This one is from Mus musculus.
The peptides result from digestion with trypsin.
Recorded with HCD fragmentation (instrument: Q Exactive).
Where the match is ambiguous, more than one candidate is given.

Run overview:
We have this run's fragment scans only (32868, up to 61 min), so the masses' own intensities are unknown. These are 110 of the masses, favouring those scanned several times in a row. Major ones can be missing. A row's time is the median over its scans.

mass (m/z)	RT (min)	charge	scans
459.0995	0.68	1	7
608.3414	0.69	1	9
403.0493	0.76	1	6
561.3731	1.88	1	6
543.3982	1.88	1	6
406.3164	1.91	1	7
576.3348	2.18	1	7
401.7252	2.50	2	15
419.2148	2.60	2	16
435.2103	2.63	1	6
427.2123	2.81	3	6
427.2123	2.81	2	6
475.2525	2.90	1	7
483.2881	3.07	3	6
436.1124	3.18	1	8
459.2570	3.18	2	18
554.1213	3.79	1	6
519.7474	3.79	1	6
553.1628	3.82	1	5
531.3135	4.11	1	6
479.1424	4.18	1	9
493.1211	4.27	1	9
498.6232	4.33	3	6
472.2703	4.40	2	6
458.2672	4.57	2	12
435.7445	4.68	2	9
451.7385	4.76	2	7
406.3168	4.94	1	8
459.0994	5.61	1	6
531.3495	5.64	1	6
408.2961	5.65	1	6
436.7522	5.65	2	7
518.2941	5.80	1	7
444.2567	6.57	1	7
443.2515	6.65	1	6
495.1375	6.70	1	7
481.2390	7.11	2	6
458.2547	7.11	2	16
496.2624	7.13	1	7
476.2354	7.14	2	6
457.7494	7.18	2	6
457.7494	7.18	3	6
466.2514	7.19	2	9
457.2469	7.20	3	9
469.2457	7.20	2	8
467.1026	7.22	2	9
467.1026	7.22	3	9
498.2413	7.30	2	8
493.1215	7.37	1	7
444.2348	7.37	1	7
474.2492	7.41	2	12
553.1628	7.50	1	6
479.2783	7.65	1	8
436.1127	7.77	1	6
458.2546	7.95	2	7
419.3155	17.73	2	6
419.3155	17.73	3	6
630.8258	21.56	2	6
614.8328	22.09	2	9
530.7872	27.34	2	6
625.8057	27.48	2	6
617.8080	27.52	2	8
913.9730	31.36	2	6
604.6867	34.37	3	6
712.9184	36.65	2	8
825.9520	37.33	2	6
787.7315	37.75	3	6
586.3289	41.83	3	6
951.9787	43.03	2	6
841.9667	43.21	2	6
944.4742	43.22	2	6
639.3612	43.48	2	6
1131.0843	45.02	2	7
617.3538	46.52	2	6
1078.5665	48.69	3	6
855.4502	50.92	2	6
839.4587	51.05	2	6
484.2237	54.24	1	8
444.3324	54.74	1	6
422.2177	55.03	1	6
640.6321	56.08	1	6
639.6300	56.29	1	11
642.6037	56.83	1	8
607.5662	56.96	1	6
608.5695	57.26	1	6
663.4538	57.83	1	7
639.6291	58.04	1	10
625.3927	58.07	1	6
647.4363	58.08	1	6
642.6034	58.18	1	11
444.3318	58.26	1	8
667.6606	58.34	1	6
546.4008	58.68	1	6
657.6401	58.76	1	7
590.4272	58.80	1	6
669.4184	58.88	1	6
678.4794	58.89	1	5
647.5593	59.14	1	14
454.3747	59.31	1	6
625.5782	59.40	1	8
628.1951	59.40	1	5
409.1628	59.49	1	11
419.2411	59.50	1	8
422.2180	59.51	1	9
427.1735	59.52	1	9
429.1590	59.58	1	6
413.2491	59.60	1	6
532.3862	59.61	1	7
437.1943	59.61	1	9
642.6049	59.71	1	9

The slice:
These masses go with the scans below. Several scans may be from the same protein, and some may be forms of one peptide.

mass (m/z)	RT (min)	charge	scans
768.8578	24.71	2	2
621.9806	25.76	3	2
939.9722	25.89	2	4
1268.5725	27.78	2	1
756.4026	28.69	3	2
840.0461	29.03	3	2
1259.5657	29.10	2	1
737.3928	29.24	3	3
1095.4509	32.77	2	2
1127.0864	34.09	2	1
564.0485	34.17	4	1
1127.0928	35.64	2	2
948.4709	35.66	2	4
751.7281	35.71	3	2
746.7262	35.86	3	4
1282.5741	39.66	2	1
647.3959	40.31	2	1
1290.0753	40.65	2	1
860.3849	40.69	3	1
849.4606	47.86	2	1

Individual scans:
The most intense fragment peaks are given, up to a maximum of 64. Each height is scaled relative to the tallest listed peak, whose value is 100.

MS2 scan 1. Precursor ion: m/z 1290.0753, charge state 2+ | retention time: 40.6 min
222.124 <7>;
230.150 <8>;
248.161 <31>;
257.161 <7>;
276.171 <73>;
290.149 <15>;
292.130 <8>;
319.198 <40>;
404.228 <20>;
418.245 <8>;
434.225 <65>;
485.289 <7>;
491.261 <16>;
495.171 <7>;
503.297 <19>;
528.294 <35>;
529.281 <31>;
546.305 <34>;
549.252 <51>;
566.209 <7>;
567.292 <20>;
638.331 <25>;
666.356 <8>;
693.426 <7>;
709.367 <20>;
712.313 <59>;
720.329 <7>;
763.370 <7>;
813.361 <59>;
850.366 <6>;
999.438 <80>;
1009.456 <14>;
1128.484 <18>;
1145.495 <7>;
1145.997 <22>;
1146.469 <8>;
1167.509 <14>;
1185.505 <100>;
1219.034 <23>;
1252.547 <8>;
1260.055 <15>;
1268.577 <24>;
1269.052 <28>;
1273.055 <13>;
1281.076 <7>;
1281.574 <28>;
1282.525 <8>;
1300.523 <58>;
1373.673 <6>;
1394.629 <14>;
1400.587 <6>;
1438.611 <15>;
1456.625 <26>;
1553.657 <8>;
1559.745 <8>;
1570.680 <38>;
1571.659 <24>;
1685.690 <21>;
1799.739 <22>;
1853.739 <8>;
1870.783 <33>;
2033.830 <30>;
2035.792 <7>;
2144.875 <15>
Leading candidate: [Carbamyl]-VFKQYANDNGVDGEWTYDDATK
Posterior probability: 0.90
Lower-ranked matches: none found
From: Immunoglobulin G-binding protein G (spg, P06654, Streptococcus sp.), a common contaminant
Peaks accounted for: 248.161 [y2], 319.198 [y3], 434.225 [y4], 549.252 [y5], 712.313 [y6], 813.361 [y7], 999.438 [y8], 1128.484 [y9], 1185.505 [y10], 1300.523 [y11], 1456.625 [y13], 1570.680 [y14], 1685.690 [y15], 1799.739 [y16], 1870.783 [y17], 2033.830 [y18], 1145.495 [y20(2+)], 1219.034 [y21(2+)], 290.149 [b2], 418.245 [b3], 546.305 [b4], 709.367 [b5], 1394.629 [b12], 230.150 [y2-H2O], 1167.509 [y10-H2O], 1282.525 [y11-H2O], 1438.611 [y13-H2O], 1553.657 [y14-NH3], 1853.739 [y17-NH3], 2144.875 [y19-NH3], 528.294 [b4-H2O], 529.281 [b4-NH3], 763.370 [b6-NH3], 1281.076 [precursor-H2O(2+)], 257.161 [internal KQ], 276.171 [internal FK], 292.130 [internal QY], 404.228 [internal FKQ], 491.261 [internal KQYA], 495.171 [internal TYDD], 567.292 [internal FKQY]

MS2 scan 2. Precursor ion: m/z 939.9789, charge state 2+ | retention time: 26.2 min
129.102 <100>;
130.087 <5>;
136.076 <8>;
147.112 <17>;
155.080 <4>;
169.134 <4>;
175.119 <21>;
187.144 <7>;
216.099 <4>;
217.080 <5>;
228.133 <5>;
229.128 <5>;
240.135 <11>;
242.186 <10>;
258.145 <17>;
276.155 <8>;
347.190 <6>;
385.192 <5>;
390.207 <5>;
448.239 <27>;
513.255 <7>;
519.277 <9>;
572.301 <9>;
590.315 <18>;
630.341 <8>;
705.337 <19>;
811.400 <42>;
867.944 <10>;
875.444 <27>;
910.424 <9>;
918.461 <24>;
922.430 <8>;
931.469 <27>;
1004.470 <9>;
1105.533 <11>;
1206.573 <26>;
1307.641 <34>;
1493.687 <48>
Leading candidate: [Carbamyl]-TLKGETTTEAVDAATAEK
Posterior probability: 0.90
Lower-ranked matches: none found
From: Immunoglobulin G-binding protein G (spg, P06654, Streptococcus sp.), a common contaminant
Peaks accounted for: 147.112 [y1], 276.155 [y2], 347.190 [y3], 448.239 [y4], 519.277 [y5], 590.315 [y6], 705.337 [y7], 1105.533 [y11], 1206.573 [y12], 1307.641 [y13], 1493.687 [y15], 811.400 [y16(2+)], 867.944 [y17(2+)], 258.145 [b2], 572.301 [b5], 875.444 [b8], 1004.470 [b9], 129.102 [y1-H2O], 130.087 [y1-NH3], 240.135 [b2-H2O], 931.469 [precursor-NH3(2+)], 242.186 [internal LK]

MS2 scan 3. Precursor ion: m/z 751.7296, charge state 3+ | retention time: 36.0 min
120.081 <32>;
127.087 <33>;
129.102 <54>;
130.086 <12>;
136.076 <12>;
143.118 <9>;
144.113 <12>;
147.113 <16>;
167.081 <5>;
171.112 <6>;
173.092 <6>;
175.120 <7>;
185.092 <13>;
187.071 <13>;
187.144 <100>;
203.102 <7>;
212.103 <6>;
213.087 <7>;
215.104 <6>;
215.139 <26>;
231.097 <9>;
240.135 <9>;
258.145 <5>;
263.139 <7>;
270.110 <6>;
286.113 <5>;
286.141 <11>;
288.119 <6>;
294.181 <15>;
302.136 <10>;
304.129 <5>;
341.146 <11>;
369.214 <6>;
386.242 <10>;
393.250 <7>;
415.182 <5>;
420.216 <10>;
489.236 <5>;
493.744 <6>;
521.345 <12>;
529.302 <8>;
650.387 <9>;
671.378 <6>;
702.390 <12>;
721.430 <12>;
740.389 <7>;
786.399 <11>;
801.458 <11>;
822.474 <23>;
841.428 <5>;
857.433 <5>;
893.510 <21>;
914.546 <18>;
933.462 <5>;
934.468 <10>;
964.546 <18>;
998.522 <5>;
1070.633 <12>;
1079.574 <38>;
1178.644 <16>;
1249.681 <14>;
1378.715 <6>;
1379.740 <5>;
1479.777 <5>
Relative to scan 2, the neutral mass is about 374.22 Da heavier. The peaks in common include scan 2's b2 and y1. Shifted by that mass: scan 2's y2 to 650.387 (y5 here), y3 to 721.430 (y6 here), y4 to 822.474 (y7 here), y5 to 893.510 (y8 here), y6 to 964.546 (y9 here).
Leading candidate: [Carbamyl]-TLKGETTTEAVDAATAEKVFK
Posterior probability: 0.85
Lower-ranked matches: none found
From: Immunoglobulin G-binding protein G (spg, P06654, Streptococcus sp.), a common contaminant
Peaks accounted for: 147.113 [y1], 294.181 [y2], 393.250 [y3], 521.345 [y4], 650.387 [y5], 721.430 [y6], 822.474 [y7], 893.510 [y8], 964.546 [y9], 1079.574 [y10], 1178.644 [y11], 1249.681 [y12], 1378.715 [y13], 1479.777 [y14], 740.389 [y14(2+)], 934.468 [y18(2+)], 998.522 [y19(2+)], 258.145 [b2], 386.242 [b3], 129.102 [y1-H2O], 130.086 [y1-NH3], 240.135 [b2-H2O], 369.214 [b3-NH3], 857.433 [b8-H2O], 493.744 [b9-H2O(2+)], 270.110 [internal GET-H2O], 286.141 [internal AVD], 288.119 [internal GET], 302.136 [internal TEA], 415.182 [internal EAVD], 120.081 [F immonium]

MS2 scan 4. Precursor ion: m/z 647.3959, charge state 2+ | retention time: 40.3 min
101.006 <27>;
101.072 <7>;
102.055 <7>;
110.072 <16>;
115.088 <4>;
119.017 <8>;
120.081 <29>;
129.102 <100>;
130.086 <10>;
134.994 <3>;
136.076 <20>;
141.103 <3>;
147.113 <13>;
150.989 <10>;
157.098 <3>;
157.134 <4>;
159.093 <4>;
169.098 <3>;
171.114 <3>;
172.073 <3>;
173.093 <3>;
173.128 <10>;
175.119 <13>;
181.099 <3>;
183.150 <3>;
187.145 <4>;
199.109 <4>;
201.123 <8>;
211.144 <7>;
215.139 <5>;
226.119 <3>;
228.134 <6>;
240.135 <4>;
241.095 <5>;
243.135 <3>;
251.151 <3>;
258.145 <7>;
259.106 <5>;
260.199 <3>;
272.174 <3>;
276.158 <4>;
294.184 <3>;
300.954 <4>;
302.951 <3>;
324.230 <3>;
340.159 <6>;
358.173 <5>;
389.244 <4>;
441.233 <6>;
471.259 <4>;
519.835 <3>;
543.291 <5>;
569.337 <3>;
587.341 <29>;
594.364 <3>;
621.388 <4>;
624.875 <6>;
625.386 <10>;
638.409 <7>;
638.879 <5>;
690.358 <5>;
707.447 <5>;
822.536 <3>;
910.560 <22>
Leading candidate: [Formyl]-GGLKPLIPTLEK
Posterior probability: 0.85
Lower-ranked matches: GGLK[Formyl]PLIPTLEK (0.05)
The fragments leave the site open.
From: Pumilio homolog 3 (Pum3, Q8BKS9)
Peaks accounted for, assuming the first: 147.113 [y1], 276.158 [y2], 389.244 [y3], 587.341 [y5], 910.560 [y8], 519.835 [y9(2+)], 594.364 [b6], 707.447 [b7], 129.102 [y1-H2O], 130.086 [y1-NH3], 258.145 [y2-H2O], 569.337 [y5-H2O], 228.134 [a3], 638.879 [precursor-NH3(2+)], 324.230 [internal PLI], 441.233 [internal PTLE], 102.055 [E immonium]

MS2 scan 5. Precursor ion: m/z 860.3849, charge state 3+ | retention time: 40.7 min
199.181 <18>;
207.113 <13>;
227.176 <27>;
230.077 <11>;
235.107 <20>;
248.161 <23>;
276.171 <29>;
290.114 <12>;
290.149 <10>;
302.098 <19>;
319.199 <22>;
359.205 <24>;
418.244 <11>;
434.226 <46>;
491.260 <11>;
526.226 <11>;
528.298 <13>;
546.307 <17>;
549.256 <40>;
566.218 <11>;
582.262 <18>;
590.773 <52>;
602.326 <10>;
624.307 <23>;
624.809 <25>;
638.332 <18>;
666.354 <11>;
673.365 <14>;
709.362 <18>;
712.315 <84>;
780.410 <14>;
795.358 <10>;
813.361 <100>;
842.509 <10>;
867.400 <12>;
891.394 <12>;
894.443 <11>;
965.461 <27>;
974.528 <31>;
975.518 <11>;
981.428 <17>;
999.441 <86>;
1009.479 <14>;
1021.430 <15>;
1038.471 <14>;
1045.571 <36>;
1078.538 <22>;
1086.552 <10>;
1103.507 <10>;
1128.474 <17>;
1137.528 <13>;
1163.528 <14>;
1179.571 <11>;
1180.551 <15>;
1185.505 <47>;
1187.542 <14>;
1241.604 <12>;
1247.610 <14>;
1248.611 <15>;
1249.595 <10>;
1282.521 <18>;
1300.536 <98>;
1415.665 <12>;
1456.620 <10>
The same neutral mass as scan 1, at another charge and at about the same time. Recurring here: that scan's y5, y6, y7, y8, y9, y10, y11 and y13.
Leading candidate: [Carbamyl]-VFKQYANDNGVDGEWTYDDATK
Posterior probability: 0.85
Lower-ranked matches: none found
From: Immunoglobulin G-binding protein G (spg, P06654, Streptococcus sp.), a common contaminant
Peaks accounted for: 248.161 [y2], 319.199 [y3], 434.226 [y4], 549.256 [y5], 712.315 [y6], 813.361 [y7], 999.441 [y8], 1128.474 [y9], 1185.505 [y10], 1300.536 [y11], 1456.620 [y13], 290.149 [b2], 418.244 [b3], 546.307 [b4], 709.362 [b5], 780.410 [b6], 894.443 [b7], 1009.479 [b8], 1180.551 [b10], 590.773 [b10(2+)], 795.358 [y7-H2O], 981.428 [y8-H2O], 1282.521 [y11-H2O], 528.298 [b4-H2O], 1163.528 [b10-NH3], 582.262 [b10-NH3(2+)], 207.113 [internal YA-CO], 230.077 [internal ND], 235.107 [internal YA], 276.171 [internal FK], 302.098 [internal DGE], 491.260 [internal KQYA]

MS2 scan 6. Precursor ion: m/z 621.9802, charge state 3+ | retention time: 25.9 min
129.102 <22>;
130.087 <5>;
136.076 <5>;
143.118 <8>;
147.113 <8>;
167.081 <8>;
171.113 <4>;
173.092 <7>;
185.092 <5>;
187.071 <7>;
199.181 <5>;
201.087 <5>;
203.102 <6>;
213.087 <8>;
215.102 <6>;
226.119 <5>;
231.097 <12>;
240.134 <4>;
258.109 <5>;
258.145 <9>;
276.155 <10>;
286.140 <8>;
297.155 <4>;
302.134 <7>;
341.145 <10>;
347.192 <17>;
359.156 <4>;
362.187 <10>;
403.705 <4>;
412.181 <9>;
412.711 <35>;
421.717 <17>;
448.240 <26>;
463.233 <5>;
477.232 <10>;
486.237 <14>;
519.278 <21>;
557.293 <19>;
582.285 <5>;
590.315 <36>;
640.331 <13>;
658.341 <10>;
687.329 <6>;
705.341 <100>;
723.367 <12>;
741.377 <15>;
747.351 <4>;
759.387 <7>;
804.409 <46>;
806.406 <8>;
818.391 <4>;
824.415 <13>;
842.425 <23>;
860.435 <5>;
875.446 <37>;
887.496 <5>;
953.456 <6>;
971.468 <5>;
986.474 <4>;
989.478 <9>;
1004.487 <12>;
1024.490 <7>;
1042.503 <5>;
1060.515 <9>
Against scan 2, this peptide measures about 15.02 Da lighter. The peaks in common include scan 2's y1, y2, y3, y4, y5, y6 and y7. Moved by the same mass: that scan's b8 to 860.435.
Leading candidate: [Formyl]-TLKGETTTEAVDAATAEK
Posterior probability: 0.75
Lower-ranked matches: T[Formyl]LKGETTTEAVDAATAEK (0.05)
The fragments leave the site open.
From: Immunoglobulin G-binding protein G (spg, P06654, Streptococcus sp.), a common contaminant, if the peptide is right
Peaks accounted for, assuming the first: 147.113 [y1], 276.155 [y2], 347.192 [y3], 448.240 [y4], 519.278 [y5], 590.315 [y6], 705.341 [y7], 804.409 [y8], 875.446 [y9], 1004.487 [y10], 747.351 [y15(2+)], 557.293 [b5], 658.341 [b6], 759.387 [b7], 860.435 [b8], 989.478 [b9], 1060.515 [b10], 129.102 [y1-H2O], 130.087 [y1-NH3], 258.145 [y2-H2O], 687.329 [y7-H2O], 986.474 [y10-H2O], 640.331 [b6-H2O], 741.377 [b7-H2O], 842.425 [b8-H2O], 421.717 [b8-H2O(2+)], 971.468 [b9-H2O], 486.237 [b9-H2O(2+)], 1042.503 [b10-H2O], 143.118 [internal AV-CO], 171.113 [internal AV], 173.092 [internal AT], 185.092 [internal TT-H2O], 187.071 [internal GE], 201.087 [internal EA], 203.102 [internal TT], 213.087 [internal ET-H2O], 215.102 [internal VD], 231.097 [internal ET], 258.109 [internal DAA], 286.140 [internal AVD], 302.134 [internal TEA], 359.156 [internal DAAT]

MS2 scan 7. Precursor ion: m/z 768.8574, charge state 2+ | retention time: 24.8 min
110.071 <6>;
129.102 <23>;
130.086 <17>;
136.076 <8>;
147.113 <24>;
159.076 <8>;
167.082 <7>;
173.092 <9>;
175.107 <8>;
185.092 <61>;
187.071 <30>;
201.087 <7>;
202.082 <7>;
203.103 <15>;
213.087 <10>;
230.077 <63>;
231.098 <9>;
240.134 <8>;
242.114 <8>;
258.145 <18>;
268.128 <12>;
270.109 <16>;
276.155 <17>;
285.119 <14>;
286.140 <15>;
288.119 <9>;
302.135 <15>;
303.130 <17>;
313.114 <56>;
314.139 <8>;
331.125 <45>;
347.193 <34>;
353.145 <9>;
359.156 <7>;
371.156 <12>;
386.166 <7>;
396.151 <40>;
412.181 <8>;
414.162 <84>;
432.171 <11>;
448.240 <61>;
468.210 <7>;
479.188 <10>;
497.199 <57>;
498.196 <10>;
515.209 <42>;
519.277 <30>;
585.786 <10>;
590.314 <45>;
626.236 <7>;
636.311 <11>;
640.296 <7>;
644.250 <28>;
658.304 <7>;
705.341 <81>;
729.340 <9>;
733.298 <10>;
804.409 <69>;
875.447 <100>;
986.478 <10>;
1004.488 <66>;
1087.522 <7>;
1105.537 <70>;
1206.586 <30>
Compared with scan 2, this peptide measures about 342.24 Da lighter. Recurring here: scan 2's y2, y3, y4, y5, y6, y7, y11 and y12.
Leading candidate: [Carbamyl]-GETTTEAVDAATAEK
Posterior probability: 0.85
Lower-ranked matches: none found
From: Immunoglobulin G-binding protein G (spg, P06654, Streptococcus sp.), a common contaminant
Peaks accounted for: 147.113 [y1], 276.155 [y2], 347.193 [y3], 448.240 [y4], 519.277 [y5], 590.314 [y6], 705.341 [y7], 804.409 [y8], 875.447 [y9], 1004.488 [y10], 1105.537 [y11], 1206.586 [y12], 230.077 [b2], 331.125 [b3], 432.171 [b4], 733.298 [b7], 129.102 [y1-H2O], 130.086 [y1-NH3], 258.145 [y2-H2O], 986.478 [y10-H2O], 1087.522 [y11-H2O], 313.114 [b3-H2O], 414.162 [b4-H2O], 515.209 [b5-H2O], 644.250 [b6-H2O], 202.082 [a2], 303.130 [a3], 159.076 [internal DA-CO], 173.092 [internal AT], 175.107 [internal TT-CO], 185.092 [internal TT-H2O], 187.071 [internal DA], 201.087 [internal EA], 203.103 [internal TT], 213.087 [internal ET-H2O], 231.098 [internal ET], 286.140 [internal AVD], 302.135 [internal TEA], 359.156 [internal DAAT]

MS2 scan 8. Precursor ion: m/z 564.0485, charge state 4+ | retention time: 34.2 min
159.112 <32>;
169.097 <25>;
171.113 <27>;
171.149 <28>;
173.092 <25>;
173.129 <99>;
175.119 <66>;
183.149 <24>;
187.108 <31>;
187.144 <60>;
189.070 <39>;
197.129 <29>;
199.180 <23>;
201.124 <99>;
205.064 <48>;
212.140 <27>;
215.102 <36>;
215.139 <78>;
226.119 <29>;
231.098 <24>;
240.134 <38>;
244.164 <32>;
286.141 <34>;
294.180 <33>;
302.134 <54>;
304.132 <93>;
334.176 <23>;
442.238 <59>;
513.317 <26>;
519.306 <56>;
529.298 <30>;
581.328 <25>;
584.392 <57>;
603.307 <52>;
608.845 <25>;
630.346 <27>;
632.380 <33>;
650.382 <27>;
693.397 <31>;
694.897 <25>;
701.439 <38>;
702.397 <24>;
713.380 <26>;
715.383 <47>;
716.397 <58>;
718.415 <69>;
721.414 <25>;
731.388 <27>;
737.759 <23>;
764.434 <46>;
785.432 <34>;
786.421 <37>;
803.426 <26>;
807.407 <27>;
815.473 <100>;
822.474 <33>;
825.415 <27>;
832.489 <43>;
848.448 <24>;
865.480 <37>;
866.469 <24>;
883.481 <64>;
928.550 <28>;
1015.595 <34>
Leading candidate: TLKGETTTEAVDAATAEK[Carbamyl]VFK
Posterior probability: 0.40
Lower-ranked matches: none found
From: Immunoglobulin G-binding protein G (spg, P06654, Streptococcus sp.), a common contaminant, if the peptide is right
Peaks accounted for: 294.180 [y2], 197.129 [y3(2+)], 693.397 [y5], 764.434 [y6], 865.480 [y7], 215.139 [b2], 529.298 [b5], 630.346 [b6], 731.388 [b7], 848.448 [y7-NH3], 713.380 [b7-H2O], 187.144 [a2]

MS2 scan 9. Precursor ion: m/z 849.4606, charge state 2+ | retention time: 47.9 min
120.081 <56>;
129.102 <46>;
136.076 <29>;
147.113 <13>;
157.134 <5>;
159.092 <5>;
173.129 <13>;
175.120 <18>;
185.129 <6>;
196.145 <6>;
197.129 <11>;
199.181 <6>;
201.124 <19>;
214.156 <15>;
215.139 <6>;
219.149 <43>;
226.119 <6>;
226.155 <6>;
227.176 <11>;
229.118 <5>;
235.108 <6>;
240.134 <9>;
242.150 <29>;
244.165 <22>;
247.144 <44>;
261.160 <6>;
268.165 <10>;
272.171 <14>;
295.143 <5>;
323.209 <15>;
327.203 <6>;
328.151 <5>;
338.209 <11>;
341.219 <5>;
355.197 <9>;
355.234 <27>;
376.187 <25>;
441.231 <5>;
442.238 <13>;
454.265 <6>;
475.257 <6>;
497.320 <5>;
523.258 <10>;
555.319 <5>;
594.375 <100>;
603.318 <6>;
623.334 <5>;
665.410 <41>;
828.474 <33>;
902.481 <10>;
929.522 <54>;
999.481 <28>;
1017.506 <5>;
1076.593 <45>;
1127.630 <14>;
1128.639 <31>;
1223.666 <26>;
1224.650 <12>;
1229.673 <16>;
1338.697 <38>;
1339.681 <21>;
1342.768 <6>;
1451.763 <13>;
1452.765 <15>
Leading candidate: VFLDFFTYAPPKPR
Posterior probability: 0.99
Lower-ranked matches: none found
From: Pumilio homolog 3 (Pum3, Q8BKS9)
Peaks accounted for: 175.120 [y1], 272.171 [y2], 497.320 [y4], 594.375 [y5], 665.410 [y6], 828.474 [y7], 929.522 [y8], 1076.593 [y9], 1223.666 [y10], 1338.697 [y11], 1451.763 [y12], 247.144 [b2], 475.257 [b4], 219.149 [a2], 201.124 [internal LD-CO], 226.155 [internal PK], 229.118 [internal LD], 235.108 [internal YA], 261.160 [internal FL], 295.143 [internal FF], 323.209 [internal PPK], 376.187 [internal FLD], 523.258 [internal FLDF], 120.081 [F immonium], 136.076 [Y immonium], 1452.765 [y12 M+1]

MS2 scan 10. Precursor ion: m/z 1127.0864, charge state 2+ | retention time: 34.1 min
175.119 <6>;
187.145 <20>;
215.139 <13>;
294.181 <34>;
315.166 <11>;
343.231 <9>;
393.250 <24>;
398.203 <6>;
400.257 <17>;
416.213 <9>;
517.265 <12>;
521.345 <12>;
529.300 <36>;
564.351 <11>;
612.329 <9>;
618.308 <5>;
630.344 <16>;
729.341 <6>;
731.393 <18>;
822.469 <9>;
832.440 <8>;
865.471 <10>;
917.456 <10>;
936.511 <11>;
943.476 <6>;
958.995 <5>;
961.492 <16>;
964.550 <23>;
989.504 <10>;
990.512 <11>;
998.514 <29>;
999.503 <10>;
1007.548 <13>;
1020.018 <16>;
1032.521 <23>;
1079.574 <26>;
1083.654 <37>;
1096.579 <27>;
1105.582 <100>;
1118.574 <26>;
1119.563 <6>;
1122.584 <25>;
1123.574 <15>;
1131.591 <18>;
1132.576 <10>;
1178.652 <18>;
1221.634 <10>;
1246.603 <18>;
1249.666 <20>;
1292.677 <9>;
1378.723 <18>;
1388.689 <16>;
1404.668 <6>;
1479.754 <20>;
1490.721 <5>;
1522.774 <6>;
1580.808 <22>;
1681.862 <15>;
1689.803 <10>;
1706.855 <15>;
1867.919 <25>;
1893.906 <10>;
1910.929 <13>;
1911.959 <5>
Leading candidate: TLKGETTTEAVDAATAEK[Carbamyl]VFK
Posterior probability: 0.90
Lower-ranked matches: none found
From: Immunoglobulin G-binding protein G (spg, P06654, Streptococcus sp.), a common contaminant
Peaks accounted for: 294.181 [y2], 393.250 [y3], 564.351 [y4], 865.471 [y7], 936.511 [y8], 1007.548 [y9], 1122.584 [y10], 1221.634 [y11], 1292.677 [y12], 1522.774 [y14], 1910.929 [y18], 1020.018 [y19(2+)], 215.139 [b2], 343.231 [b3], 400.257 [b4], 529.300 [b5], 630.344 [b6], 731.393 [b7], 832.440 [b8], 961.492 [b9], 1032.521 [b10], 1131.591 [b11], 1246.603 [b12], 1388.689 [b14], 1689.803 [b17], 990.512 [y9-NH3], 1706.855 [y16-H2O], 1893.906 [y18-NH3], 612.329 [b6-H2O], 943.476 [b9-H2O], 187.145 [a2], 1118.574 [precursor-NH3(2+)], 315.166 [internal KGE], 416.213 [internal KGET]

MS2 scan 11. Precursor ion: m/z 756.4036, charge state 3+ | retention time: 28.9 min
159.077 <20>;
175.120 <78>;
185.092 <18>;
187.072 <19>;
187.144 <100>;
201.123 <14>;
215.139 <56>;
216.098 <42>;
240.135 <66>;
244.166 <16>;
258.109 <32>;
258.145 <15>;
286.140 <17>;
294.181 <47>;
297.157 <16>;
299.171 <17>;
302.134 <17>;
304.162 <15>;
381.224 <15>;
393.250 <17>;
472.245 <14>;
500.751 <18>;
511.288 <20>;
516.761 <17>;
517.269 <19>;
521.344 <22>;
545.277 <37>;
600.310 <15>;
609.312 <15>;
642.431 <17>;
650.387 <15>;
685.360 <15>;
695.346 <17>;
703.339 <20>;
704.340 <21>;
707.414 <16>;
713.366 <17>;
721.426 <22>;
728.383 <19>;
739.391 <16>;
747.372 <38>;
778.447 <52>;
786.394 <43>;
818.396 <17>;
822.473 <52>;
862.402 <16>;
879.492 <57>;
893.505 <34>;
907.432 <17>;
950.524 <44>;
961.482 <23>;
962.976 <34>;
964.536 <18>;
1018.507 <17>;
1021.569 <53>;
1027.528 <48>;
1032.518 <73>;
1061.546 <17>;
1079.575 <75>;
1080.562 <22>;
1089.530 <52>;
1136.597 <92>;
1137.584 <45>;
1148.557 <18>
Against scan 3, this peptide measures about 14.02 Da heavier. Shared peaks include that scan's y2, y3 and y4.
Leading candidate: TLKGETTTEAVDAATAE[Carbamidomethyl]KVFK
Posterior probability: 0.60
Lower-ranked matches: TLKGETTTEAVD[Carbamidomethyl]AATAEKVFK (0.05)
The fragments leave the site open.
From: Immunoglobulin G-binding protein G (spg, P06654, Streptococcus sp.), a common contaminant, if the peptide is right
Peaks accounted for, assuming the first: 294.181 [y2], 393.250 [y3], 521.344 [y4], 707.414 [y5], 778.447 [y6], 879.492 [y7], 950.524 [y8], 1021.569 [y9], 511.288 [y9(2+)], 1136.597 [y10], 962.976 [y18(2+)], 215.139 [b2], 961.482 [b9], 1032.518 [b10], 516.761 [b10(2+)], 1018.507 [y19-NH3(2+)], 472.245 [b9-H2O(2+)], 187.144 [a2], 258.109 [internal DAA], 286.140 [internal AVD], 302.134 [internal TEA]

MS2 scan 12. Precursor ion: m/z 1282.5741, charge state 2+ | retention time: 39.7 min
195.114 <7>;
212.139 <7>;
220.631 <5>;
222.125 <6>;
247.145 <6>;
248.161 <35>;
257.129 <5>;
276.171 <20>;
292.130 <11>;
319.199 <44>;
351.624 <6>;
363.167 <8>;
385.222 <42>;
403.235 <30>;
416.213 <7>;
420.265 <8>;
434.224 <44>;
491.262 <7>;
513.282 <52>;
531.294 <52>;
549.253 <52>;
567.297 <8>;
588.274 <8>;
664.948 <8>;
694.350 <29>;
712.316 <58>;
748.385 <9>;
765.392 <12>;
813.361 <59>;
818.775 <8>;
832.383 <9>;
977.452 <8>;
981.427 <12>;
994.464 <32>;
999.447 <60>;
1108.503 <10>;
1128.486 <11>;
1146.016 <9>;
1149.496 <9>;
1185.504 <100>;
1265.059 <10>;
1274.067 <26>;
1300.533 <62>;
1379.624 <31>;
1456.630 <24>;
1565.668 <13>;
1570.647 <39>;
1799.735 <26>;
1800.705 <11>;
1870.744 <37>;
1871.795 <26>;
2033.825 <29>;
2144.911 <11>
Relative to scan 5, the neutral mass is about 15.00 Da lighter. Shared peaks include that scan's y5, y6, y7, y8, y9, y10, y11 and y13. Shifted by that mass: scan 5's b3 to 403.235, b5 to 694.350, b8 to 994.464.
Leading candidate: [Formyl]-VFKQYANDNGVDGEWTYDDATK
Posterior probability: 0.90
Lower-ranked matches: none found
From: Immunoglobulin G-binding protein G (spg, P06654, Streptococcus sp.), a common contaminant
Peaks accounted for: 248.161 [y2], 319.199 [y3], 434.224 [y4], 549.253 [y5], 712.316 [y6], 813.361 [y7], 999.447 [y8], 1128.486 [y9], 1185.504 [y10], 1300.533 [y11], 1456.630 [y13], 1570.647 [y14], 1799.735 [y16], 2033.825 [y18], 403.235 [b3], 531.294 [b4], 694.350 [b5], 765.392 [b6], 994.464 [b8], 1108.503 [b9], 1379.624 [b12], 1565.668 [b14], 416.213 [y4-H2O], 981.427 [y8-H2O], 257.129 [b2-H2O], 385.222 [b3-H2O], 513.282 [b4-H2O], 977.452 [b8-NH3], 247.145 [a2], 1274.067 [precursor-NH3(2+)], 276.171 [internal FK], 292.130 [internal QY], 363.167 [internal QYA], 491.262 [internal KQYA], 567.297 [internal FKQY]

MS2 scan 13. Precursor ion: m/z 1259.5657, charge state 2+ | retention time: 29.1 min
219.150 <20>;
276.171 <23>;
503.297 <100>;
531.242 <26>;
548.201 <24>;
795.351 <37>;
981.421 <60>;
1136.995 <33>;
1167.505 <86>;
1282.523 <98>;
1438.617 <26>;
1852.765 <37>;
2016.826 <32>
Leading candidate: VFKQYANDNGVDGEWTYD[Dehydrated]DATK
Posterior probability: 0.15
Lower-ranked matches: VFKQYANDNGVDGEWTYDD[Dehydrated]ATK (0.15); VFKQYANDNGVDGEWTYDDAT[Dehydrated]K (0.05)
The fragments leave the site open.
From: Immunoglobulin G-binding protein G (spg, P06654, Streptococcus sp.), a common contaminant, if the peptide is right
Peaks accounted for, assuming the first: 531.242 [y5], 795.351 [y7], 981.421 [y8], 1167.505 [y10], 1282.523 [y11], 1438.617 [y13], 1852.765 [y17], 503.297 [b4], 219.150 [a2], 276.171 [internal FK]

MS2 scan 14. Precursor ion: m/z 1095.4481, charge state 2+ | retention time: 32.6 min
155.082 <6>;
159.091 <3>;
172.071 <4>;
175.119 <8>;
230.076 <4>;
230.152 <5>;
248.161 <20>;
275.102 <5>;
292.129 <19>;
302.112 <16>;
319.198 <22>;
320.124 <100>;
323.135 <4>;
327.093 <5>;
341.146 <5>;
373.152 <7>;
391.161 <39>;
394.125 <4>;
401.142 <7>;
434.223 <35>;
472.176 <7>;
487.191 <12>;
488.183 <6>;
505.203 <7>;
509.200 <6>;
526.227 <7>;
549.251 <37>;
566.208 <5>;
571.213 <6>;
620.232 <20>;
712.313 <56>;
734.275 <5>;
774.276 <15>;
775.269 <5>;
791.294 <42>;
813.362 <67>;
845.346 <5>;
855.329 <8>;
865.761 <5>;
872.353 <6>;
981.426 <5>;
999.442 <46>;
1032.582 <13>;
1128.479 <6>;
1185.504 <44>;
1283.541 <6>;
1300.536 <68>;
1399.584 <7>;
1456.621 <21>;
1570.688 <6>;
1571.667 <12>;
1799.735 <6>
Against scan 12, the neutral mass is about 374.25 Da lighter. The peaks in common include that scan's y6, y7, y8, y9, y10, y11, y13 and y16.
Leading candidate: [Formyl]-QYANDNGVDGEWTYDDATK
Posterior probability: 0.85
Lower-ranked matches: none found
From: Immunoglobulin G-binding protein G (spg, P06654, Streptococcus sp.), a common contaminant
Peaks accounted for: 248.161 [y2], 319.198 [y3], 434.223 [y4], 549.251 [y5], 712.313 [y6], 813.362 [y7], 999.442 [y8], 1128.479 [y9], 1185.504 [y10], 1300.536 [y11], 1456.621 [y13], 1799.735 [y16], 320.124 [b2], 391.161 [b3], 505.203 [b4], 620.232 [b5], 734.275 [b6], 791.294 [b7], 230.152 [y2-H2O], 981.426 [y8-H2O], 302.112 [b2-H2O], 373.152 [b3-H2O], 487.191 [b4-H2O], 774.276 [b7-NH3], 872.353 [b8-H2O], 292.129 [a2], 172.071 [internal NG], 230.076 [internal ND], 394.125 [internal YDD], 401.142 [internal NDNG], 159.091 [W immonium]

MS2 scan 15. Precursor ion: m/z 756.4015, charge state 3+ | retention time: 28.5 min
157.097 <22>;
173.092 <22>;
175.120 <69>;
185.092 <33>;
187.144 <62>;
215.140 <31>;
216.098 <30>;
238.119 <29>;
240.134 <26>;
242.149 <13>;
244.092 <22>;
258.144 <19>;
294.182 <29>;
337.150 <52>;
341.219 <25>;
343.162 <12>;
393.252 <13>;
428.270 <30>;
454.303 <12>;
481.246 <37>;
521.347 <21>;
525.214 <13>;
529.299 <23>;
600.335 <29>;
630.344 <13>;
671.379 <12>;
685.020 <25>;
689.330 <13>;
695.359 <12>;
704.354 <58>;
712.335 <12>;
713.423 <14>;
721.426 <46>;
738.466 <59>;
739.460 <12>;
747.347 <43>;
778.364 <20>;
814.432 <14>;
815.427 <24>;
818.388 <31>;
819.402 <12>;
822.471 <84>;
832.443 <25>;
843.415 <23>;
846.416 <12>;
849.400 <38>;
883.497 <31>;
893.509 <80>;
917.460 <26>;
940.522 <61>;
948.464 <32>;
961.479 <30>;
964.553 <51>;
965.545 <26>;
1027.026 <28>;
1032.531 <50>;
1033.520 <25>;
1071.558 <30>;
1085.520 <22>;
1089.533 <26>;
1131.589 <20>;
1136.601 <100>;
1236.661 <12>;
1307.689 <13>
Relative to scan 3, this peptide measures about 14.02 Da heavier. Recurring here: scan 3's y2, y3, y4, y6, y7, y8 and y9.
Leading candidate: TLKGETTTEAVD[Carbamidomethyl]AATAEKVFK
Posterior probability: 0.90
Lower-ranked matches: none found
From: Immunoglobulin G-binding protein G (spg, P06654, Streptococcus sp.), a common contaminant
Peaks accounted for: 294.182 [y2], 393.252 [y3], 521.347 [y4], 721.426 [y6], 822.471 [y7], 893.509 [y8], 964.553 [y9], 1136.601 [y10], 1027.026 [y19(2+)], 685.020 [y19(3+)], 215.140 [b2], 529.299 [b5], 630.344 [b6], 832.443 [b8], 961.479 [b9], 481.246 [b9(2+)], 1032.531 [b10], 1131.589 [b11], 814.432 [b8-H2O], 815.427 [b8-NH3], 187.144 [a2], 173.092 [internal AT], 216.098 [internal D[Carbamidomethyl]A-CO], 240.134 [internal EK-H2O], 244.092 [internal D[Carbamidomethyl]A], 258.144 [internal EK], 343.162 [internal AVD[Carbamidomethyl]]

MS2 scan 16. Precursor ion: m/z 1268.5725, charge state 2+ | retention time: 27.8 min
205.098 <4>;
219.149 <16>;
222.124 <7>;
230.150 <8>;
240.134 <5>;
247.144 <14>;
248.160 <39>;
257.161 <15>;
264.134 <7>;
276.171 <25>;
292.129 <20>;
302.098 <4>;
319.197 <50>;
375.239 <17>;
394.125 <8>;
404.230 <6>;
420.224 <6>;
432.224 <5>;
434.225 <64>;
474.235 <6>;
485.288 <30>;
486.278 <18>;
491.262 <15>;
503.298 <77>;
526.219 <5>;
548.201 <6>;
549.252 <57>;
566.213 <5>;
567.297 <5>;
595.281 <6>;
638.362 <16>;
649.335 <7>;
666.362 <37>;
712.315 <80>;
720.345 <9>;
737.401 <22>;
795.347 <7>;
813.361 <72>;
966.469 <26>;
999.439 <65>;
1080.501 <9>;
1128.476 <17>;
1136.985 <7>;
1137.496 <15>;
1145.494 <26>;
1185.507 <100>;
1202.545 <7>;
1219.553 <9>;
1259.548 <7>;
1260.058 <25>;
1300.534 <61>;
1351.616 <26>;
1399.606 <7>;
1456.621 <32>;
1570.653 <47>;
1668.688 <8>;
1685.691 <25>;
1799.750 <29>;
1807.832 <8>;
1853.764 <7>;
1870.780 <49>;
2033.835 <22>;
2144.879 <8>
Relative to scan 12, the neutral mass is about 28.00 Da lighter. The peaks in common include that scan's y8, y9, y10, y11, y13, y14, y16 and y18. Shifted by that mass: that scan's b3 to 375.239, b4 to 503.298, b5 to 666.362, b6 to 737.401, b8 to 966.469.
Leading candidate: VFKQYANDNGVDGEWTYDDATK
Posterior probability: 0.99
Lower-ranked matches: none found
From: Immunoglobulin G-binding protein G (spg, P06654, Streptococcus sp.), a common contaminant
Peaks accounted for: 248.160 [y2], 319.197 [y3], 434.225 [y4], 549.252 [y5], 712.315 [y6], 813.361 [y7], 999.439 [y8], 1128.476 [y9], 1185.507 [y10], 1300.534 [y11], 1399.606 [y12], 1456.621 [y13], 1570.653 [y14], 1685.691 [y15], 1799.750 [y16], 1870.780 [y17], 2033.835 [y18], 1145.494 [y20(2+)], 247.144 [b2], 375.239 [b3], 503.298 [b4], 666.362 [b5], 737.401 [b6], 966.469 [b8], 1080.501 [b9], 1351.616 [b12], 230.150 [y2-H2O], 795.347 [y7-H2O], 2144.879 [y19-NH3], 1136.985 [y20-NH3(2+)], 485.288 [b4-H2O], 649.335 [b5-NH3], 219.149 [a2], 638.362 [a5], 1260.058 [precursor-NH3(2+)], 257.161 [internal KQ], 264.134 [internal QY-CO], 276.171 [internal FK], 292.129 [internal QY], 302.098 [internal DGE], 394.125 [internal YDD], 404.230 [internal FKQ], 420.224 [internal KQY], 491.262 [internal KQYA], 567.297 [internal FKQY], 1137.496 [y20-NH3(2+) M+1]

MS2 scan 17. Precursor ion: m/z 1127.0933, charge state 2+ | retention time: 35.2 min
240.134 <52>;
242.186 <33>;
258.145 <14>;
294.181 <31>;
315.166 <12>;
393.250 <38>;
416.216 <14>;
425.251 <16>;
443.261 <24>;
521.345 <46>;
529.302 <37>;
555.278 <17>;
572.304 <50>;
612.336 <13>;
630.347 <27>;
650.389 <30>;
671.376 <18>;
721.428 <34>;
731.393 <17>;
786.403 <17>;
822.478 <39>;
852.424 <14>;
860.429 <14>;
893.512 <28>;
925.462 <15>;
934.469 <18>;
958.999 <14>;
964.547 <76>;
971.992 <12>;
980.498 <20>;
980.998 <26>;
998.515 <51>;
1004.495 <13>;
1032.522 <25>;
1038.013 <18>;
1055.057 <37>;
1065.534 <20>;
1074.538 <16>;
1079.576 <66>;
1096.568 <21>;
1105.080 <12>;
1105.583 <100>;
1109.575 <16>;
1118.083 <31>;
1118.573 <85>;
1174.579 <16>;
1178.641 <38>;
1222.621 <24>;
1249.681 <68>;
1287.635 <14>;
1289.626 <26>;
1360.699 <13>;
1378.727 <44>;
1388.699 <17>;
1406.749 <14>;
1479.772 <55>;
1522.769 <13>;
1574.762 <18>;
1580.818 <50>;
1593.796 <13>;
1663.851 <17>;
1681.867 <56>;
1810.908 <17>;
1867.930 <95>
The same neutral mass as scan 3, in a different charge state. Recurring here: that scan's y9, y10, y11, y12, y13, y14, y18(2+) and y19(2+).
Leading candidate: [Carbamyl]-TLKGETTTEAVDAATAEKVFK
Posterior probability: 0.90
Lower-ranked matches: none found
From: Immunoglobulin G-binding protein G (spg, P06654, Streptococcus sp.), a common contaminant
Peaks accounted for: 294.181 [y2], 393.250 [y3], 521.345 [y4], 650.389 [y5], 721.428 [y6], 822.478 [y7], 893.512 [y8], 964.547 [y9], 1079.576 [y10], 1178.641 [y11], 1249.681 [y12], 1378.727 [y13], 1479.772 [y14], 1580.818 [y15], 1681.867 [y16], 1810.908 [y17], 1867.930 [y18], 934.469 [y18(2+)], 998.515 [y19(2+)], 1055.057 [y20(2+)], 258.145 [b2], 443.261 [b4], 572.304 [b5], 1004.495 [b9], 1289.626 [b12], 980.498 [b19(2+)], 1663.851 [y16-H2O], 925.462 [y18-H2O(2+)], 240.134 [b2-H2O], 425.251 [b4-H2O], 555.278 [b5-NH3], 971.992 [b19-NH3(2+)], 1118.083 [precursor-H2O(2+)], 1118.573 [precursor-NH3(2+)], 242.186 [internal LK], 315.166 [internal KGE], 416.216 [internal KGET], 980.998 [b19(2+) M+1]

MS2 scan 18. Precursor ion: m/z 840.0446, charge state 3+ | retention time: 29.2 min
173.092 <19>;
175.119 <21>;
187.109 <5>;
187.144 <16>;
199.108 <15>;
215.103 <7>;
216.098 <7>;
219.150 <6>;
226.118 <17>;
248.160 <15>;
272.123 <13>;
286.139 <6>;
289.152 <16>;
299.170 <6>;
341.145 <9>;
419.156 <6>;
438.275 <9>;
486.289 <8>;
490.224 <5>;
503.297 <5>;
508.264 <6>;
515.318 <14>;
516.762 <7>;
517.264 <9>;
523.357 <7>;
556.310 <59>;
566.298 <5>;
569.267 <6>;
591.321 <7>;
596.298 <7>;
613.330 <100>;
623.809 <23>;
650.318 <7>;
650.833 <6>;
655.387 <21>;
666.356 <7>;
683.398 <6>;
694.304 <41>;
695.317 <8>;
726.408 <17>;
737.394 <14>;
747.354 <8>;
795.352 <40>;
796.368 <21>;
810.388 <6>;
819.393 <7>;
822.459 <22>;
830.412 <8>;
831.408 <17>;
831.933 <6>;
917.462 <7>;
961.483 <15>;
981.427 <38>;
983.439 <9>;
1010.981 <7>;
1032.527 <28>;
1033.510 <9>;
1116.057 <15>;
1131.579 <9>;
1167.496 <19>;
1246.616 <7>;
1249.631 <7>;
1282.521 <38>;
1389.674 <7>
Leading candidate: VFKQYANDNGVDGEWTYD[Dehydrated]DATK
Posterior probability: 0.20
Lower-ranked matches: VFKQYANDNGVDGEWTYDD[Dehydrated]ATK (0.20)
The fragments leave the site open.
From: Immunoglobulin G-binding protein G (spg, P06654, Streptococcus sp.), a common contaminant, if the peptide is right
Peaks accounted for, assuming the first: 248.160 [y2], 694.304 [y6], 795.352 [y7], 981.427 [y8], 1167.496 [y10], 1282.521 [y11], 503.297 [b4], 666.356 [b5], 737.394 [b6], 569.267 [b10(2+)], 219.150 [a2], 272.123 [internal GVD]

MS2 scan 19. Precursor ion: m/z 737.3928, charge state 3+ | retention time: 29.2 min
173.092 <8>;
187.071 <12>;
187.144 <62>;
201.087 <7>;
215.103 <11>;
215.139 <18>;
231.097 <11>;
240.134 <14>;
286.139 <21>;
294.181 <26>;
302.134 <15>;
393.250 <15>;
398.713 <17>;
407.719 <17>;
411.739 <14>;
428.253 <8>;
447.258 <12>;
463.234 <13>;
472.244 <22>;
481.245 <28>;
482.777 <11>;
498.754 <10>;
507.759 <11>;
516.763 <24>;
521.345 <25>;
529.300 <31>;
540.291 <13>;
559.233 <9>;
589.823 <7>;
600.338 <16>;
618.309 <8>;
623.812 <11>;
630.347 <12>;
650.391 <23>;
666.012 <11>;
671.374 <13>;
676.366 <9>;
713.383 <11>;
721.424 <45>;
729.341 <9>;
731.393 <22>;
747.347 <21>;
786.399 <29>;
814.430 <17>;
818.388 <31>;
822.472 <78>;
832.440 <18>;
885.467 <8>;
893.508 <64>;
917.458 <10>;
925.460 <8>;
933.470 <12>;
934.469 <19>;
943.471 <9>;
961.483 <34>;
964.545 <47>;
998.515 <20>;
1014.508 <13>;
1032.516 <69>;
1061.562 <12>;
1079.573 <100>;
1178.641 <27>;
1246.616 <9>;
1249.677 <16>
Relative to scan 15, the neutral mass is about 57.03 Da lighter. The peaks in common include scan 15's b10, y2, y3, y4, y6, y7, y8 and y9. Moved by the same mass, divided by the ion's charge: that scan's y10 to 1079.573, y19(2+) to 998.515, y19(3+) to 666.012.
Leading candidate: TLKGETTTEAVDAATAEKVFK
Posterior probability: 0.99
Lower-ranked matches: none found
From: Immunoglobulin G-binding protein G (spg, P06654, Streptococcus sp.), a common contaminant
Peaks accounted for: 294.181 [y2], 393.250 [y3], 521.345 [y4], 650.391 [y5], 721.424 [y6], 822.472 [y7], 411.739 [y7(2+)], 893.508 [y8], 447.258 [y8(2+)], 964.545 [y9], 482.777 [y9(2+)], 1079.573 [y10], 540.291 [y10(2+)], 1178.641 [y11], 589.823 [y11(2+)], 1249.677 [y12], 934.469 [y18(2+)], 998.515 [y19(2+)], 666.012 [y19(3+)], 215.139 [b2], 529.300 [b5], 630.347 [b6], 731.393 [b7], 832.440 [b8], 961.483 [b9], 481.245 [b9(2+)], 1032.516 [b10], 516.763 [b10(2+)], 1246.616 [b12], 623.812 [b12(2+)], 1061.562 [y10-H2O], 925.460 [y18-H2O(2+)], 713.383 [b7-H2O], 814.430 [b8-H2O], 407.719 [b8-H2O(2+)], 943.471 [b9-H2O], 472.244 [b9-H2O(2+)], 1014.508 [b10-H2O], 507.759 [b10-H2O(2+)], 187.144 [a2], 173.092 [internal AT], 187.071 [internal GE], 201.087 [internal EA], 215.103 [internal VD], 231.097 [internal ET], 286.139 [internal AVD], 302.134 [internal TEA], 428.253 [internal LKGE]

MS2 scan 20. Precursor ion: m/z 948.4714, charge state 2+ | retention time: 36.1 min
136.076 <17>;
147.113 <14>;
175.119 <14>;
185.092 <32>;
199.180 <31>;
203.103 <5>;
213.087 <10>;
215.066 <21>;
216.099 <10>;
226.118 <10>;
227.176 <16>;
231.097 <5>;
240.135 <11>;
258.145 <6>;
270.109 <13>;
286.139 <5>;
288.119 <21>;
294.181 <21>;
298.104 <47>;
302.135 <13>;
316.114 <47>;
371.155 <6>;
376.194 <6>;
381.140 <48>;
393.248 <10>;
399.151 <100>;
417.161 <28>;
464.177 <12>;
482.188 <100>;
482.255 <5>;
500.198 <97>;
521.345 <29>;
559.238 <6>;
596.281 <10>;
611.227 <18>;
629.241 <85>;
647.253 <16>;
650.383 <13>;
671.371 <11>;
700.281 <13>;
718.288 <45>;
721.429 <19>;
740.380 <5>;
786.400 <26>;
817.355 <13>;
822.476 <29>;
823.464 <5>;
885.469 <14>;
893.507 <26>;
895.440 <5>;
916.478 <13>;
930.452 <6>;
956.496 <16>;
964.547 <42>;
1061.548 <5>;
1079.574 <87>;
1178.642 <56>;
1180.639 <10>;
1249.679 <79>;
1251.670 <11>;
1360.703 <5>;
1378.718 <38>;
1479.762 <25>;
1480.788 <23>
Against scan 19, this peptide measures about 314.23 Da lighter. Shared peaks include that scan's y5, y6, y7, y8, y9, y10, y11 and y12. Moved by the same mass: scan 19's b5 to 215.066 (b2 here), b6 to 316.114 (b3 here), b7 to 417.161 (b4 here), b9 to 647.253 (b6 here), b10 to 718.288 (b7 here).
Leading candidate: [Formyl]-GETTTEAVDAATAEKVFK
Posterior probability: 0.90
Lower-ranked matches: none found
From: Immunoglobulin G-binding protein G (spg, P06654, Streptococcus sp.), a common contaminant
Peaks accounted for: 147.113 [y1], 294.181 [y2], 393.248 [y3], 521.345 [y4], 650.383 [y5], 721.429 [y6], 822.476 [y7], 893.507 [y8], 964.547 [y9], 1079.574 [y10], 1178.642 [y11], 1249.679 [y12], 1378.718 [y13], 1479.762 [y14], 740.380 [y14(2+)], 215.066 [b2], 316.114 [b3], 417.161 [b4], 647.253 [b6], 718.288 [b7], 817.355 [b8], 1061.548 [y10-H2O], 1360.703 [y13-H2O], 298.104 [b3-H2O], 399.151 [b4-H2O], 500.198 [b5-H2O], 629.241 [b6-H2O], 700.281 [b7-H2O], 288.119 [a3], 185.092 [internal TT-H2O], 203.103 [internal TT], 213.087 [internal ET-H2O], 231.097 [internal ET], 240.135 [internal EK-H2O], 258.145 [internal EK], 286.139 [internal AVD], 302.135 [internal TEA]

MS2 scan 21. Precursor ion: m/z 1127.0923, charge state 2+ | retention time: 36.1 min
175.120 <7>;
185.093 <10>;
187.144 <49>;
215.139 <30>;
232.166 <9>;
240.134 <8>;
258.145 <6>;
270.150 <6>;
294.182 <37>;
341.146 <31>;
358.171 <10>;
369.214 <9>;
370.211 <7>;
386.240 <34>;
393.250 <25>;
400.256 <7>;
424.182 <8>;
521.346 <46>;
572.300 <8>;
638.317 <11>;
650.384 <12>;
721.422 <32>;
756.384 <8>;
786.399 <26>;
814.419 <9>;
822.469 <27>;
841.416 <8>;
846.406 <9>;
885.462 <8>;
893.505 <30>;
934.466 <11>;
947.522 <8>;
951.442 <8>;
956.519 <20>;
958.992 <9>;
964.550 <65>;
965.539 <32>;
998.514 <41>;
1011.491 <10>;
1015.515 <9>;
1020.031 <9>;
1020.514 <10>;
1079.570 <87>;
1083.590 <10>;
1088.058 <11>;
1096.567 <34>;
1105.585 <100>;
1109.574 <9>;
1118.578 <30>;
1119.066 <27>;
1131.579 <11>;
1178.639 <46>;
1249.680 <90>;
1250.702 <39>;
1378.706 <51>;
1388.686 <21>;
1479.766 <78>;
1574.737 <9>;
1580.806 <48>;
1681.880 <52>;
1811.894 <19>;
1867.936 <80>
Same precursor as scan 17. The peaks in common include scan 17's y12, y13, y14, y15, y16, y18, y18(2+) and y19(2+).
Leading candidate: [Carbamyl]-TLKGETTTEAVDAATAEKVFK
Posterior probability: 0.60
Lower-ranked matches: TLK[Carbamyl]GETTTEAVDAATAEKVFK (0.30)
The fragments leave the site open.
From: Immunoglobulin G-binding protein G (spg, P06654, Streptococcus sp.), a common contaminant
Peaks accounted for, assuming the first: 294.182 [y2], 393.250 [y3], 521.346 [y4], 650.384 [y5], 721.422 [y6], 822.469 [y7], 893.505 [y8], 964.550 [y9], 1079.570 [y10], 1178.639 [y11], 1249.680 [y12], 1378.706 [y13], 1479.766 [y14], 1580.806 [y15], 1681.880 [y16], 1867.936 [y18], 934.466 [y18(2+)], 998.514 [y19(2+)], 258.145 [b2], 386.240 [b3], 572.300 [b5], 947.522 [y9-NH3], 240.134 [b2-H2O], 369.214 [b3-NH3], 756.384 [b7-H2O], 1118.578 [precursor-NH3(2+)]

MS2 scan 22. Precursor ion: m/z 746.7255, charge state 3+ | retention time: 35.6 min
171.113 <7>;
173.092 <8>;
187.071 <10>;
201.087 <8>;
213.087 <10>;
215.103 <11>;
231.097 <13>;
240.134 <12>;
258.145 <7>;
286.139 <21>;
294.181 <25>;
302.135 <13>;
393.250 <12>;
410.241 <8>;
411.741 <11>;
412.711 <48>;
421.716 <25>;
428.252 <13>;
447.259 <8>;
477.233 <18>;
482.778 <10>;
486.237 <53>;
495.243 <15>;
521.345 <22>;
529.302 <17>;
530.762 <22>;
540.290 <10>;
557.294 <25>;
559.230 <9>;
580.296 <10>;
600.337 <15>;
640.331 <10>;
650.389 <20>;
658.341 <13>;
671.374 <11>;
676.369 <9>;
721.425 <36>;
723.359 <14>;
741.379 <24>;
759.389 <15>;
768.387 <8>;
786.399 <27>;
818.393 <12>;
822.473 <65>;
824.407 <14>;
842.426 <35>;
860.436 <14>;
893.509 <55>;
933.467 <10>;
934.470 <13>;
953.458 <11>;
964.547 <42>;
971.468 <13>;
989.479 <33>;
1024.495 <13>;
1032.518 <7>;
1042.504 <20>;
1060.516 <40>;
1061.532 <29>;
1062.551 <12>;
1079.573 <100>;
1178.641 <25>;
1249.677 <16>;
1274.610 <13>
Relative to scan 19, the neutral mass is about 28.00 Da heavier. The peaks in common include that scan's y8(2+), y9, y9(2+), y10, y10(2+), y11, y12 and y18(2+). Moved by the same mass: that scan's b5 to 557.294, b6 to 658.341, b7 to 759.389, b8 to 860.436, b9 to 989.479.
Leading candidate: [Formyl]-TLKGETTTEAVDAATAEKVFK
Posterior probability: 0.85
Lower-ranked matches: none found
From: Immunoglobulin G-binding protein G (spg, P06654, Streptococcus sp.), a common contaminant
Peaks accounted for: 294.181 [y2], 393.250 [y3], 521.345 [y4], 650.389 [y5], 721.425 [y6], 822.473 [y7], 411.741 [y7(2+)], 893.509 [y8], 447.259 [y8(2+)], 964.547 [y9], 482.778 [y9(2+)], 1079.573 [y10], 540.290 [y10(2+)], 1178.641 [y11], 1249.677 [y12], 934.470 [y18(2+)], 428.252 [b4], 557.294 [b5], 658.341 [b6], 759.389 [b7], 860.436 [b8], 989.479 [b9], 495.243 [b9(2+)], 1060.516 [b10], 530.762 [b10(2+)], 580.296 [b11(2+)], 1274.610 [b12], 1062.551 [y10-NH3], 410.241 [b4-H2O], 640.331 [b6-H2O], 741.379 [b7-H2O], 842.426 [b8-H2O], 421.716 [b8-H2O(2+)], 971.468 [b9-H2O], 486.237 [b9-H2O(2+)], 1042.504 [b10-H2O], 529.302 [a5], 1032.518 [a10], 171.113 [internal AV], 173.092 [internal AT], 187.071 [internal GE], 201.087 [internal EA], 213.087 [internal ET-H2O], 215.103 [internal VD], 231.097 [internal ET], 240.134 [internal EK-H2O], 258.145 [internal EK], 286.139 [internal AVD], 302.135 [internal TEA]

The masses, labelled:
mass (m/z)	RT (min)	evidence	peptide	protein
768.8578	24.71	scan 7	[Carbamyl]-GETTTEAVDAATAEK	spg of Streptococcus sp., a contaminant
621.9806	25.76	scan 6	[Formyl]-TLKGETTTEAVDAATAEK (uncertain)	spg of Streptococcus sp., a contaminant, if the peptide is right
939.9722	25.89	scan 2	[Carbamyl]-TLKGETTTEAVDAATAEK	spg of Streptococcus sp., a contaminant
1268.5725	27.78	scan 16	VFKQYANDNGVDGEWTYDDATK	spg of Streptococcus sp., a contaminant
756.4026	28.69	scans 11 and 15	TLKGETTTEAVD[Carbamidomethyl]AATAEKVFK	spg of Streptococcus sp., a contaminant
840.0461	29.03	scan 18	VFKQYANDNGVDGEWTYD[Dehydrated]DATK (only a guess)	spg of Streptococcus sp., a contaminant, if the peptide is right
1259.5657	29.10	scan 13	VFKQYANDNGVDGEWTYD[Dehydrated]DATK (only a guess)	spg of Streptococcus sp., a contaminant, if the peptide is right
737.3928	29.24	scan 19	TLKGETTTEAVDAATAEKVFK	spg of Streptococcus sp., a contaminant
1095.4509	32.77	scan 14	[Formyl]-QYANDNGVDGEWTYDDATK	spg of Streptococcus sp., a contaminant
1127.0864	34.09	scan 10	TLKGETTTEAVDAATAEK[Carbamyl]VFK	spg of Streptococcus sp., a contaminant
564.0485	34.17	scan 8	TLKGETTTEAVDAATAEK[Carbamyl]VFK (only a guess)	spg of Streptococcus sp., a contaminant, if the peptide is right
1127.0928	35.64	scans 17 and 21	[Carbamyl]-TLKGETTTEAVDAATAEKVFK	spg of Streptococcus sp., a contaminant
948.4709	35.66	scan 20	[Formyl]-GETTTEAVDAATAEKVFK	spg of Streptococcus sp., a contaminant
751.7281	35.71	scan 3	[Carbamyl]-TLKGETTTEAVDAATAEKVFK	spg of Streptococcus sp., a contaminant
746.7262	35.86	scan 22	[Formyl]-TLKGETTTEAVDAATAEKVFK	spg of Streptococcus sp., a contaminant
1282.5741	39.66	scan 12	[Formyl]-VFKQYANDNGVDGEWTYDDATK	spg of Streptococcus sp., a contaminant
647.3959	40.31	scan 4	[Formyl]-GGLKPLIPTLEK (site uncertain)	Pum3
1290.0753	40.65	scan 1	[Carbamyl]-VFKQYANDNGVDGEWTYDDATK	spg of Streptococcus sp., a contaminant
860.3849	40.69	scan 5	[Carbamyl]-VFKQYANDNGVDGEWTYDDATK	spg of Streptococcus sp., a contaminant
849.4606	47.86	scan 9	VFLDFFTYAPPKPR	Pum3

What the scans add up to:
- Scans 1, 2, 3, 5, 7, 10, 12, 14, 15, 16, 17, 19, 20, 21 and 22: 6 peptides of Immunoglobulin G-binding protein G (spg, P06654, Streptococcus sp.), a common contaminant. These scans cover residues 237-276 of its 448 residues. Scans 6, 8, 11, 13 and 18 may belong here too.
- Scans 4 and 9: 2 peptides of Pumilio homolog 3 (Pum3, Q8BKS9). These scans cover residues 330-343 and 619-630 of its 647 residues.